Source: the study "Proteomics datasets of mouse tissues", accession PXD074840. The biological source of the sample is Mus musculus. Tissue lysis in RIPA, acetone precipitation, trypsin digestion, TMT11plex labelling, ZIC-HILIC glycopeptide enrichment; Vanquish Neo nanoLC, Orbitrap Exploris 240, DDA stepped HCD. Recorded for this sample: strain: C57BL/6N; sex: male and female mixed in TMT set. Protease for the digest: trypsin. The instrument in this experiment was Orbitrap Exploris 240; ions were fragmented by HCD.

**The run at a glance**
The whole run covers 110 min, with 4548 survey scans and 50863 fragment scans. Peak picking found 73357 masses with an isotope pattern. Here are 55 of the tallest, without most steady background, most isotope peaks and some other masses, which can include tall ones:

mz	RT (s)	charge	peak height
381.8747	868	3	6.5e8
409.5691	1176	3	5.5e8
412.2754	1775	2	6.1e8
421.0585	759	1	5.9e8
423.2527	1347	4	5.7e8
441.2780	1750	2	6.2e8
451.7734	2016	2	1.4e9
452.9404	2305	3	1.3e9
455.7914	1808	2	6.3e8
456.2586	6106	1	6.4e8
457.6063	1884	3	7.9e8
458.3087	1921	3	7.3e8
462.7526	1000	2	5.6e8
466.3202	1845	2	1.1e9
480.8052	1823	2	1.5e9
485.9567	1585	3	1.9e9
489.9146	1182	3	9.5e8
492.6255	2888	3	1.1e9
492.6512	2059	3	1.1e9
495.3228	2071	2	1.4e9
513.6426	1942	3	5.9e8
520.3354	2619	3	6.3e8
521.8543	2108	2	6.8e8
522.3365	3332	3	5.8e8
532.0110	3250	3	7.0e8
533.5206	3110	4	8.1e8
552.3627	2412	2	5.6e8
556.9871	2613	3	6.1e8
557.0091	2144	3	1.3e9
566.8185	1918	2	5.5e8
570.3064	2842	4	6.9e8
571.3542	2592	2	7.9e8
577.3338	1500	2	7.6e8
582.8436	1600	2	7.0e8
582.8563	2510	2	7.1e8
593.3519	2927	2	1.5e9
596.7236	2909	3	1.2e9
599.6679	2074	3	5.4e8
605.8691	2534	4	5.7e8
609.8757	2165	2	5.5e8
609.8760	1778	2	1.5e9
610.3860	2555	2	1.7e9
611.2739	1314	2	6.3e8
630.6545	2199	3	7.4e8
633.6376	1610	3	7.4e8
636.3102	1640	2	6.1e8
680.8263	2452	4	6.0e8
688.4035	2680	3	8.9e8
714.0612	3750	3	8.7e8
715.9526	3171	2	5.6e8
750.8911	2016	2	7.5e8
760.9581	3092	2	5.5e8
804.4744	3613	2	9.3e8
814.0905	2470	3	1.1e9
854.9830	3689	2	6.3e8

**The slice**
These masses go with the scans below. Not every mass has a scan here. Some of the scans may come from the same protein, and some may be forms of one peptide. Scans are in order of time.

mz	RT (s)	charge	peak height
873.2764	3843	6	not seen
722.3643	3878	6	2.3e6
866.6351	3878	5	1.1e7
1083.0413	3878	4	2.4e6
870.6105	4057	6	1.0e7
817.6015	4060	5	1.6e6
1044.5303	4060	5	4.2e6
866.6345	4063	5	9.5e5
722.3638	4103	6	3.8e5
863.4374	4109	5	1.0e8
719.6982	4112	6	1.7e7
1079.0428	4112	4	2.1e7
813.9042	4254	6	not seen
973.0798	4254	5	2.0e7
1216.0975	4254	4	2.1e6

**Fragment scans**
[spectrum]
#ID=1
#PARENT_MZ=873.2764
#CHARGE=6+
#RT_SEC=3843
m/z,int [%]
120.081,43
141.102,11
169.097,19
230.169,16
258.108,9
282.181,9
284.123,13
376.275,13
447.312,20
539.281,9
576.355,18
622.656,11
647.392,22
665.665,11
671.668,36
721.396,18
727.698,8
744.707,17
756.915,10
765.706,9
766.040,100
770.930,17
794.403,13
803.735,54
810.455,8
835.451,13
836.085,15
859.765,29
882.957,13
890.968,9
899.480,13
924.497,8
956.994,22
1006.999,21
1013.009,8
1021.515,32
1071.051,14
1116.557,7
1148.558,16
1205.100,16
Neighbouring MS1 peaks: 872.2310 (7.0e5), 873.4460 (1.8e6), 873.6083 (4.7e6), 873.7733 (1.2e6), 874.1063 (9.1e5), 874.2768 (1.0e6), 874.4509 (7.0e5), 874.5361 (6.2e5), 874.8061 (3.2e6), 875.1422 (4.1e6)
First choice: [TMT6plex]-K[TMT6plex]AHC[Carbamidomethyl]LSEVEHDTM[Oxidation]PADLPAIAADFVEDQEVC[Carbamidomethyl]K[TMT6plex]NYAEAK[TMT6plex] (almost certain, 99%)
Protein: Albumin (Alb, P07724)
Peak assignments: 376.275 y1+; 447.312 y2+; 576.355 y3+; 647.392 y4+; 810.455 y5+; 924.497 y6+; 721.396 y8++; 770.930 y9++; 835.451 y10++; 899.480 y11++; 956.994 y12++; 1021.515 y13++; 1071.051 y14++; 756.915 b9++; 882.957 b11++; 622.656 b12+++; 1006.999 b13++; 671.668 b13+++; 727.698 b15+++; 1148.558 b16++; 766.040 b16+++; 1205.100 b17++; 803.735 b17+++; 836.085 b18+++; 859.765 b19+++; 890.968 y11-NH3++; 1013.009 y13-NH3++; 141.102 int PA-CO; 169.097 int PA; 258.108 int QE; 282.181 int LPA; 284.123 int PAD; 539.281 int PAIAAD; 120.081 immonium F; 230.169 tag ion

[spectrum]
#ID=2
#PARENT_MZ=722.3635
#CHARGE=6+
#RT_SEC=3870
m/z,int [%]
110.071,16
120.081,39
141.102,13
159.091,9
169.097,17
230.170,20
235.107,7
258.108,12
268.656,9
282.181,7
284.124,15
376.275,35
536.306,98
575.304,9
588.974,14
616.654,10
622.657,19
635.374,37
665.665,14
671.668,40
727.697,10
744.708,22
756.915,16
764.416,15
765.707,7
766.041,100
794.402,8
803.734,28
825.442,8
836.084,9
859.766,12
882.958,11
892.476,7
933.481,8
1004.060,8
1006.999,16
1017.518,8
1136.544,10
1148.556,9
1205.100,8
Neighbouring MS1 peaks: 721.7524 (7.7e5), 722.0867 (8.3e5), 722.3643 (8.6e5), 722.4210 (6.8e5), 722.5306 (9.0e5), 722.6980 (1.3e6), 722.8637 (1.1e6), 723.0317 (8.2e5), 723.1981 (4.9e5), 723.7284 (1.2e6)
Relative to scan 1, the neutral mass is about 905.48 Da lighter. The peaks in common include scan 1's b15+++, b16++, b16+++, b17++, b17+++, b18+++, b19+++ and y1+. Moved by the same mass, divided by the ion's charge: that scan's y8++ to 268.656 (y2++ here).
First choice: [TMT6plex]-K[TMT6plex]AHC[Carbamidomethyl]LSEVEHDTM[Oxidation]PADLPAIAADFVEDQEVC[Carbamidomethyl]K[TMT6plex] (almost certain, 99%)
Protein: Albumin (Alb, P07724)
Peak assignments: 376.275 y1+; 536.306 y2+; 268.656 y2++; 635.374 y3+; 764.416 y4+; 892.476 y5+; 1136.544 y7+; 1017.518 y16++; 756.915 b9++; 825.442 b10++; 882.958 b11++; 588.974 b11+++; 933.481 b12++; 622.657 b12+++; 1006.999 b13++; 671.668 b13+++; 727.697 b15+++; 1148.556 b16++; 766.041 b16+++; 1205.100 b17++; 803.734 b17+++; 836.084 b18+++; 859.766 b19+++; 141.102 int PA-CO; 169.097 int PA; 258.108 int QE; 282.181 int LPA; 284.124 int PAD; 110.071 immonium H; 120.081 immonium F; 230.170 tag ion

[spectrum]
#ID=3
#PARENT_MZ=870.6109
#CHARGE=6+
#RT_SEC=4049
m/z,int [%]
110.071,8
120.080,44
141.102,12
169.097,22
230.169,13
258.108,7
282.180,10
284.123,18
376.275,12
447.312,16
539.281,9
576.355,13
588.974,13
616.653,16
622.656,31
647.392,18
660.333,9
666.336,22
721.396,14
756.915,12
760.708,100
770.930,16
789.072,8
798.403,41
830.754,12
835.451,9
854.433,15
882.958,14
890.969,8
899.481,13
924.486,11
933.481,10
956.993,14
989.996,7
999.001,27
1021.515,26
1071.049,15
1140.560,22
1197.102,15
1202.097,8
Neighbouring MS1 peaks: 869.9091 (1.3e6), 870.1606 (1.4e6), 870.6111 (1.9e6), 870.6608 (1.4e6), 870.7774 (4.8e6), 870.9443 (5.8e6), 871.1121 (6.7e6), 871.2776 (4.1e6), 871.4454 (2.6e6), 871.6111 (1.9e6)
Compared with scan 1, this peptide measures about 15.99 Da lighter. The peaks in common include that scan's y4+, y8++, y9++, y10++, y11++, y12++, y13++ and y14++. Shifted by that mass, divided by the ion's charge: that scan's b13++ to 999.001, b13+++ to 666.336, b16++ to 1140.560, b16+++ to 760.708, b17++ to 1197.102.
First choice: [TMT6plex]-K[TMT6plex]AHC[Carbamidomethyl]LSEVEHDTMPADLPAIAADFVEDQEVC[Carbamidomethyl]K[TMT6plex]NYAEAK[TMT6plex] (almost certain, 98%)
Protein: Albumin (Alb, P07724)
Peak assignments: 376.275 y1+; 447.312 y2+; 576.355 y3+; 647.392 y4+; 721.396 y8++; 770.930 y9++; 835.451 y10++; 899.481 y11++; 956.993 y12++; 1021.515 y13++; 1071.049 y14++; 1202.097 y16++; 756.915 b9++; 882.958 b11++; 588.974 b11+++; 933.481 b12++; 622.656 b12+++; 999.001 b13++; 666.336 b13+++; 1140.560 b16++; 760.708 b16+++; 1197.102 b17++; 798.403 b17+++; 830.754 b18+++; 854.433 b19+++; 890.969 y11-NH3++; 989.996 b13-H2O++; 141.102 int PA-CO; 169.097 int PA; 258.108 int QE; 282.180 int LPA; 284.123 int PAD; 539.281 int PAIAAD; 110.071 immonium H; 120.080 immonium F; 230.169 tag ion

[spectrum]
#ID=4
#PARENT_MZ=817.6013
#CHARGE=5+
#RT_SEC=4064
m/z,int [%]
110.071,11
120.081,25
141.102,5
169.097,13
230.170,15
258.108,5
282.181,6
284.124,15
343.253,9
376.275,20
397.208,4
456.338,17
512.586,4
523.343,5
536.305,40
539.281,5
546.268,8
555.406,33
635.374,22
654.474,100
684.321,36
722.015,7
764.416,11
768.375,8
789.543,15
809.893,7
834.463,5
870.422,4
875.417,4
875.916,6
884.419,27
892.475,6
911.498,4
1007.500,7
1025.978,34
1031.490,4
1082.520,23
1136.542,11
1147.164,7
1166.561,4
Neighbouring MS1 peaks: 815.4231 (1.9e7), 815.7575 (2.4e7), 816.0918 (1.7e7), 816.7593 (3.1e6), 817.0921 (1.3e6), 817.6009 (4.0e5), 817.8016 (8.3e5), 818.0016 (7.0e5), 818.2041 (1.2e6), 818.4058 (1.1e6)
Against scan 2, this peptide measures about 245.17 Da lighter. Recurring here: scan 2's y1+, y2+, y3+, y4+, y5+ and y7+. Shifted by that mass, divided by the ion's charge: scan 2's b13++ to 884.419, b16++ to 1025.978, b16+++ to 684.321, b17++ to 1082.520, b17+++ to 722.015.
First choice: [TMT6plex]-KAHC[Carbamidomethyl]LSEVEHDTMPADLPAIAADFVEDQEVC[Carbamidomethyl]K[TMT6plex] (highly likely, 90%)
Protein: Albumin (Alb, P07724)
Peak assignments: 376.275 y1+; 536.305 y2+; 635.374 y3+; 764.416 y4+; 892.475 y5+; 1007.500 y6+; 1136.542 y7+; 768.375 b11++; 512.586 b11+++; 546.268 b12+++; 884.419 b13++; 1025.978 b16++; 684.321 b16+++; 1082.520 b17++; 722.015 b17+++; 1166.561 b19++; 809.893 b12-H2O++; 875.417 b13-H2O++; 141.102 int PA-CO; 169.097 int PA; 258.108 int QE; 282.181 int LPA; 284.124 int PAD; 397.208 int PADL; 539.281 int PAIAAD; 110.071 immonium H; 120.081 immonium F; 230.170 tag ion; 875.916 b13-H2O++ isotope

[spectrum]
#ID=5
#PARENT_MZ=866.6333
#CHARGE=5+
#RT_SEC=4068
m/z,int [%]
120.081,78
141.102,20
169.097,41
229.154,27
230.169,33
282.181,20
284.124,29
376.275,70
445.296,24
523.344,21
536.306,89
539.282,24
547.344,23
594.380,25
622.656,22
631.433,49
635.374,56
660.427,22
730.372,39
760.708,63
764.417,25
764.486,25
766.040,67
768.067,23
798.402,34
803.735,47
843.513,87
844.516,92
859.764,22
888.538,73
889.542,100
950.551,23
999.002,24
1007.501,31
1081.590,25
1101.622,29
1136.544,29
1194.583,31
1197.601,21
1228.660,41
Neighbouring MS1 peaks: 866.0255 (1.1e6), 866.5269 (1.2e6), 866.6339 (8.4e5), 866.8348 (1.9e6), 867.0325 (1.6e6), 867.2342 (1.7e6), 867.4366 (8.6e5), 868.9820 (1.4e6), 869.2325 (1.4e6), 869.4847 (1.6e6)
The same neutral mass as scan 2, in a different charge state, but 3 min later. The peaks in common include scan 2's b16+++, b17+++, b19+++, y1+, y2+, y3+, y4+ and y7+.
First choice: [TMT6plex]-K[TMT6plex]AHC[Carbamidomethyl]LSEVEHDTM[Oxidation]PADLPAIAADFVEDQEVC[Carbamidomethyl]K[TMT6plex] (highly likely, 85%)
Protein: Albumin (Alb, P07724)
Peak assignments: 376.275 y1+; 536.306 y2+; 635.374 y3+; 764.417 y4+; 1007.501 y6+; 1136.544 y7+; 622.656 b12+++; 766.040 b16+++; 803.735 b17+++; 859.764 b19+++; 282.181 int LPA; 284.124 int PAD; 539.282 int PAIAAD; 120.081 immonium F; 230.169 tag ion

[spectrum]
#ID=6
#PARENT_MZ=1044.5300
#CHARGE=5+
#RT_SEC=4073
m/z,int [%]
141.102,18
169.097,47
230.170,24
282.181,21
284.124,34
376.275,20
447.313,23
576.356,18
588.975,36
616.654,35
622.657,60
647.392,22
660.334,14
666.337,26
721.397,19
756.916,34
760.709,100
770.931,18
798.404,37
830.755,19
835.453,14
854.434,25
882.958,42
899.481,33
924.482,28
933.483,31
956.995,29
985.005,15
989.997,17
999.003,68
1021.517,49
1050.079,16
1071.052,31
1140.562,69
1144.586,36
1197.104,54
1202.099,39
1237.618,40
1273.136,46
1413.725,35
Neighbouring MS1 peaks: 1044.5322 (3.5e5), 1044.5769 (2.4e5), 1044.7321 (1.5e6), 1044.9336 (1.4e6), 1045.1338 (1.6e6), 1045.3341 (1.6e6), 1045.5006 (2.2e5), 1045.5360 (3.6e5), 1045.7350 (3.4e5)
Same neutral mass as scan 3, in a different charge state and at about the same time. The peaks in common include scan 3's y8++, y9++, y10++, y11++, y12++, y13++, y14++ and y16++.
First choice: [TMT6plex]-K[TMT6plex]AHC[Carbamidomethyl]LSEVEHDTMPADLPAIAADFVEDQEVC[Carbamidomethyl]K[TMT6plex]NYAEAK[TMT6plex] (almost certain, 99%)
Protein: Albumin (Alb, P07724)
Peak assignments: 376.275 y1+; 447.313 y2+; 576.356 y3+; 647.392 y4+; 721.397 y8++; 770.931 y9++; 835.453 y10++; 899.481 y11++; 956.995 y12++; 1021.517 y13++; 1071.052 y14++; 1144.586 y15++; 1202.099 y16++; 1237.618 y17++; 1273.136 y18++; 1413.725 y21++; 756.916 b9++; 882.958 b11++; 588.975 b11+++; 933.483 b12++; 622.657 b12+++; 999.003 b13++; 666.337 b13+++; 1140.562 b16++; 760.709 b16+++; 1197.104 b17++; 798.404 b17+++; 830.755 b18+++; 854.434 b19+++; 989.997 b13-H2O++; 141.102 int PA-CO; 169.097 int PA; 282.181 int LPA; 284.124 int PAD; 230.170 tag ion

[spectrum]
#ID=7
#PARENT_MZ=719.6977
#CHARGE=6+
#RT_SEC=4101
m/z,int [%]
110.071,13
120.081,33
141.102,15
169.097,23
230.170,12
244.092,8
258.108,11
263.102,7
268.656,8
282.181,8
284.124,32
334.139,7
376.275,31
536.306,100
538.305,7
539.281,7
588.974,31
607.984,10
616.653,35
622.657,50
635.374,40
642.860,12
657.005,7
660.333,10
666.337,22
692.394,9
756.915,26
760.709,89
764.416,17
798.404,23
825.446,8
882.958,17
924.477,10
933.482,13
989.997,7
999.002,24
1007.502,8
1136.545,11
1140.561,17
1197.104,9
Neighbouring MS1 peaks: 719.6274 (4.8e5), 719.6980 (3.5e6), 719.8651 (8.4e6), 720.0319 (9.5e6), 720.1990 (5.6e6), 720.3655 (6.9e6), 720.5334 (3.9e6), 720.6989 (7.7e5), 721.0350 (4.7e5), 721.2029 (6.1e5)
Compared with scan 4, the neutral mass is about 229.17 Da heavier. Shared peaks include that scan's y1+, y2+, y3+, y4+, y6+ and y7+. Shifted by that mass, divided by the ion's charge: scan 4's b11++ to 882.958, b11+++ to 588.974, b12+++ to 622.657, b13++ to 999.002, b16++ to 1140.561.
First choice: [TMT6plex]-K[TMT6plex]AHC[Carbamidomethyl]LSEVEHDTMPADLPAIAADFVEDQEVC[Carbamidomethyl]K[TMT6plex] (highly likely, 90%)
Protein: Albumin (Alb, P07724)
Peak assignments: 376.275 y1+; 536.306 y2+; 268.656 y2++; 635.374 y3+; 764.416 y4+; 1007.502 y6+; 1136.545 y7+; 642.860 b7++; 692.394 b8++; 756.915 b9++; 825.446 b10++; 882.958 b11++; 588.974 b11+++; 933.482 b12++; 622.657 b12+++; 999.002 b13++; 666.337 b13+++; 1140.561 b16++; 760.709 b16+++; 1197.104 b17++; 798.404 b17+++; 924.477 b12-H2O++; 989.997 b13-H2O++; 141.102 int PA-CO; 169.097 int PA; 244.092 int DQ; 258.108 int QE; 263.102 int DF; 282.181 int LPA; 284.124 int PAD; 334.139 int ADF; 539.281 int PAIAAD; 110.071 immonium H; 120.081 immonium F; 230.170 tag ion

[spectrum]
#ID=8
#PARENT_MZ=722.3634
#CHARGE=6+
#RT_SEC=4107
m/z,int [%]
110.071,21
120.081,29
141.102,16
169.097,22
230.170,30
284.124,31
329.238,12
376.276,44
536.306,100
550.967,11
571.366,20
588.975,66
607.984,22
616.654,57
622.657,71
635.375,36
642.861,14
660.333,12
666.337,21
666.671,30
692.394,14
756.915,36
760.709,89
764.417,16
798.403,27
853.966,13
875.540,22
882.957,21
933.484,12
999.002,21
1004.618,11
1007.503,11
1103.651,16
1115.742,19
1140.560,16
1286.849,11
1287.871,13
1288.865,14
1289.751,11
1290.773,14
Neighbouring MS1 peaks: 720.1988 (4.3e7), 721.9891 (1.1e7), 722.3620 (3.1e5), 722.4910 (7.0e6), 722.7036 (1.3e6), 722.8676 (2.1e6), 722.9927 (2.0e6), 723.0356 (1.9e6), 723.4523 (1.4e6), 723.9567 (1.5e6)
The same precursor as scan 2, but 4 min later. Shared peaks include scan 2's b11++, b11+++, b12++, b12+++, y1+, y2+, y3+ and y4+.
First choice: [TMT6plex]-K[TMT6plex]AHC[Carbamidomethyl]LSEVEHDTM[Oxidation]PADLPAIAADFVEDQEVC[Carbamidomethyl]K[TMT6plex] (more likely than not, 70%) or [TMT6plex]-K[TMT6plex]AHC[Carbamidomethyl]LSEVEHDTMPADLP[Oxidation]AIAADFVEDQEVC[Carbamidomethyl]K[TMT6plex] (less likely, 15%)
The fragments leave the site open.
Protein: Albumin (Alb, P07724)
Peak assignments under the best match: 376.276 y1+; 536.306 y2+; 635.375 y3+; 764.417 y4+; 1007.503 y6+; 642.861 b7++; 692.394 b8++; 756.915 b9++; 882.957 b11++; 588.975 b11+++; 933.484 b12++; 622.657 b12+++; 141.102 int PA-CO; 169.097 int PA; 284.124 int PAD; 110.071 immonium H; 120.081 immonium F; 230.170 tag ion

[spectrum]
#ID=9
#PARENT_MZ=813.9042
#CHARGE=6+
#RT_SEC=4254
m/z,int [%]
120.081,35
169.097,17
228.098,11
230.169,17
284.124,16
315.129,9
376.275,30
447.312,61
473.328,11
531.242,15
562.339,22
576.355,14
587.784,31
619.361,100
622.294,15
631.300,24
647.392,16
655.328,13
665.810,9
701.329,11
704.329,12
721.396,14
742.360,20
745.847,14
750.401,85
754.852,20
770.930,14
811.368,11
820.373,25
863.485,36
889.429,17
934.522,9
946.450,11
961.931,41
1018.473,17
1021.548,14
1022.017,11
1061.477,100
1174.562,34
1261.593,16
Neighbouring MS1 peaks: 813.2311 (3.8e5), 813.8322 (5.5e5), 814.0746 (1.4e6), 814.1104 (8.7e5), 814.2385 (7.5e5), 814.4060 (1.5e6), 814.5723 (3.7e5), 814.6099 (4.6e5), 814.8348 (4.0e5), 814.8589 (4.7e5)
First choice: [TMT6plex]-AHC[Carbamidomethyl]LSEVEHDTMPADLP[Oxidation]AIAADFVEDQEVC[Carbamidomethyl]K[TMT6plex]NYAEAK[TMT6plex] as its M+1 isotope (highly likely, 90%)
Protein: Albumin (Alb, P07724)
Peak assignments: 376.275 y1+; 447.312 y2+; 576.355 y3+; 647.392 y4+; 721.396 y8++; 770.930 y9++; 704.329 b10++; 754.852 b11++; 820.373 b12++; 961.931 b15++; 1018.473 b16++; 745.847 b11-H2O++; 811.368 b12-H2O++; 284.124 int PAD; 120.081 immonium F; 230.169 tag ion

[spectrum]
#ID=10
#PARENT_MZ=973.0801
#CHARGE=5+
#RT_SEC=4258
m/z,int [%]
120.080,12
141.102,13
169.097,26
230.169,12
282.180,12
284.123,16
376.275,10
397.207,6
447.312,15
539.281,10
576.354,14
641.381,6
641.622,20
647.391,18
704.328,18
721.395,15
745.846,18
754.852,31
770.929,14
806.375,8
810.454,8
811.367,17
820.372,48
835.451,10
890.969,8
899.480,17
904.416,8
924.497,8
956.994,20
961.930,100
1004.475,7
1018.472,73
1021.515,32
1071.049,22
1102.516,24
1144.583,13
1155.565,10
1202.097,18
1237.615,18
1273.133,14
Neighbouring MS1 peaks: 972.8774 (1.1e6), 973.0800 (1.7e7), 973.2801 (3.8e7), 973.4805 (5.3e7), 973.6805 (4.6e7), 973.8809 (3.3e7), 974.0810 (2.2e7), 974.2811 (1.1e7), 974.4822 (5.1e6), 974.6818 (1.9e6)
Relative to scan 6, this peptide measures about 357.25 Da lighter. Shared peaks include that scan's y11++, y12++, y13++, y14++, y15++, y16++, y17++ and y18++. Shifted by that mass, divided by the ion's charge: scan 6's b11++ to 704.328 (b10++ here), b12++ to 754.852 (b11++ here), b13++ to 820.372 (b12++ here), b16++ to 961.930 (b15++ here), b16+++ to 641.622 (b15+++ here).
First choice: [TMT6plex]-AHC[Carbamidomethyl]LSEVEHDTMPADLPAIAADFVEDQEVC[Carbamidomethyl]K[TMT6plex]NYAEAK[TMT6plex] (almost certain, 99%)
Protein: Albumin (Alb, P07724)
Peak assignments: 376.275 y1+; 447.312 y2+; 576.354 y3+; 647.391 y4+; 810.454 y5+; 924.497 y6+; 641.381 y7++; 721.395 y8++; 770.929 y9++; 835.451 y10++; 899.480 y11++; 956.994 y12++; 1021.515 y13++; 1071.049 y14++; 1144.583 y15++; 1202.097 y16++; 1237.615 y17++; 1273.133 y18++; 1155.565 b8+; 704.328 b10++; 754.852 b11++; 820.372 b12++; 904.416 b14++; 961.930 b15++; 641.622 b15+++; 1018.472 b16++; 1102.516 b18++; 890.969 y11-NH3++; 745.846 b11-H2O++; 811.367 b12-H2O++; 141.102 int PA-CO; 169.097 int PA; 282.180 int LPA; 284.123 int PAD; 397.207 int PADL; 539.281 int PAIAAD; 120.080 immonium F; 230.169 tag ion

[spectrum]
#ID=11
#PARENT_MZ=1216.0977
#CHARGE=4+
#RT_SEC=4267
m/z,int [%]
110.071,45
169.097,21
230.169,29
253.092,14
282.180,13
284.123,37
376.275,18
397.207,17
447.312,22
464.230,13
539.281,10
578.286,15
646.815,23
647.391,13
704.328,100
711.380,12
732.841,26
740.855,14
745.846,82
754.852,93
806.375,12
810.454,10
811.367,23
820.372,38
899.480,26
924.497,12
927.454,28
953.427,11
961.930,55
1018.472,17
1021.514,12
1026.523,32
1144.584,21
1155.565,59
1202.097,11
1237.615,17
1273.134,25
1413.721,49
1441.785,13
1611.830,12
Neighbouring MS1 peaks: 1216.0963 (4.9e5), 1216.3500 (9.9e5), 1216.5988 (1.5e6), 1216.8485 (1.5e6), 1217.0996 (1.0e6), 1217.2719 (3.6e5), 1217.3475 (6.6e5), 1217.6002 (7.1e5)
Same neutral mass as scan 10, in a different charge state and at about the same time. Shared peaks include scan 10's y5+, y6+, y11++, y13++, y15++, y16++, y17++ and y18++.
First choice: [TMT6plex]-AHC[Carbamidomethyl]LSEVEHDTMPADLPAIAADFVEDQEVC[Carbamidomethyl]K[TMT6plex]NYAEAK[TMT6plex] (almost certain, 99%)
Protein: Albumin (Alb, P07724)
Peak assignments: 376.275 y1+; 447.312 y2+; 647.391 y4+; 810.454 y5+; 924.497 y6+; 1441.785 y8+; 899.480 y11++; 1021.514 y13++; 1144.584 y15++; 1202.097 y16++; 1237.615 y17++; 1273.134 y18++; 1413.721 y21++; 1611.830 y25++; 711.380 b4+; 927.454 b6+; 464.230 b6++; 1026.523 b7+; 1155.565 b8+; 578.286 b8++; 646.815 b9++; 704.328 b10++; 754.852 b11++; 820.372 b12++; 961.930 b15++; 1018.472 b16++; 745.846 b11-H2O++; 811.367 b12-H2O++; 169.097 int PA; 253.092 int HD; 282.180 int LPA; 284.123 int PAD; 397.207 int PADL; 539.281 int PAIAAD; 110.071 immonium H; 230.169 tag ion

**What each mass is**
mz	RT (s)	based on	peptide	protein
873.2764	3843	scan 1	[TMT6plex]-K[TMT6plex]AHC[Carbamidomethyl]LSEVEHDTM[Oxidation]PADLPAIAADFVEDQEVC[Carbamidomethyl]K[TMT6plex]NYAEAK[TMT6plex]	Alb
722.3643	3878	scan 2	[TMT6plex]-K[TMT6plex]AHC[Carbamidomethyl]LSEVEHDTM[Oxidation]PADLPAIAADFVEDQEVC[Carbamidomethyl]K[TMT6plex]	Alb
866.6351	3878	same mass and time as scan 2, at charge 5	[TMT6plex]-K[TMT6plex]AHC[Carbamidomethyl]LSEVEHDTM[Oxidation]PADLPAIAADFVEDQEVC[Carbamidomethyl]K[TMT6plex]	Alb
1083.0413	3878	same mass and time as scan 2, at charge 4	[TMT6plex]-K[TMT6plex]AHC[Carbamidomethyl]LSEVEHDTM[Oxidation]PADLPAIAADFVEDQEVC[Carbamidomethyl]K[TMT6plex]	Alb
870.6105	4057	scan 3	[TMT6plex]-K[TMT6plex]AHC[Carbamidomethyl]LSEVEHDTMPADLPAIAADFVEDQEVC[Carbamidomethyl]K[TMT6plex]NYAEAK[TMT6plex]	Alb
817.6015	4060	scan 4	[TMT6plex]-KAHC[Carbamidomethyl]LSEVEHDTMPADLPAIAADFVEDQEVC[Carbamidomethyl]K[TMT6plex]	Alb
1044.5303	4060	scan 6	[TMT6plex]-K[TMT6plex]AHC[Carbamidomethyl]LSEVEHDTMPADLPAIAADFVEDQEVC[Carbamidomethyl]K[TMT6plex]NYAEAK[TMT6plex]	Alb
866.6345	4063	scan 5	[TMT6plex]-K[TMT6plex]AHC[Carbamidomethyl]LSEVEHDTM[Oxidation]PADLPAIAADFVEDQEVC[Carbamidomethyl]K[TMT6plex]	Alb
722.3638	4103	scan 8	[TMT6plex]-K[TMT6plex]AHC[Carbamidomethyl]LSEVEHDTM[Oxidation]PADLPAIAADFVEDQEVC[Carbamidomethyl]K[TMT6plex] (site uncertain)	Alb
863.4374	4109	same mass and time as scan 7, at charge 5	[TMT6plex]-K[TMT6plex]AHC[Carbamidomethyl]LSEVEHDTMPADLPAIAADFVEDQEVC[Carbamidomethyl]K[TMT6plex]	Alb
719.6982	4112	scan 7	[TMT6plex]-K[TMT6plex]AHC[Carbamidomethyl]LSEVEHDTMPADLPAIAADFVEDQEVC[Carbamidomethyl]K[TMT6plex]	Alb
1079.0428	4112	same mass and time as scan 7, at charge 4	[TMT6plex]-K[TMT6plex]AHC[Carbamidomethyl]LSEVEHDTMPADLPAIAADFVEDQEVC[Carbamidomethyl]K[TMT6plex]	Alb
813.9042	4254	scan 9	[TMT6plex]-AHC[Carbamidomethyl]LSEVEHDTMPADLP[Oxidation]AIAADFVEDQEVC[Carbamidomethyl]K[TMT6plex]NYAEAK[TMT6plex] as its M+1 isotope	Alb
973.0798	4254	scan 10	[TMT6plex]-AHC[Carbamidomethyl]LSEVEHDTMPADLPAIAADFVEDQEVC[Carbamidomethyl]K[TMT6plex]NYAEAK[TMT6plex]	Alb
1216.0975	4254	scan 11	[TMT6plex]-AHC[Carbamidomethyl]LSEVEHDTMPADLPAIAADFVEDQEVC[Carbamidomethyl]K[TMT6plex]NYAEAK[TMT6plex]	Alb

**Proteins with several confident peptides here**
- Scans 1, 2, 3, 4, 5, 6, 7, 8, 9, 10 and 11: 3 peptides of Albumin (Alb, P07724). These scans cover residues 310-347 of its 608 residues.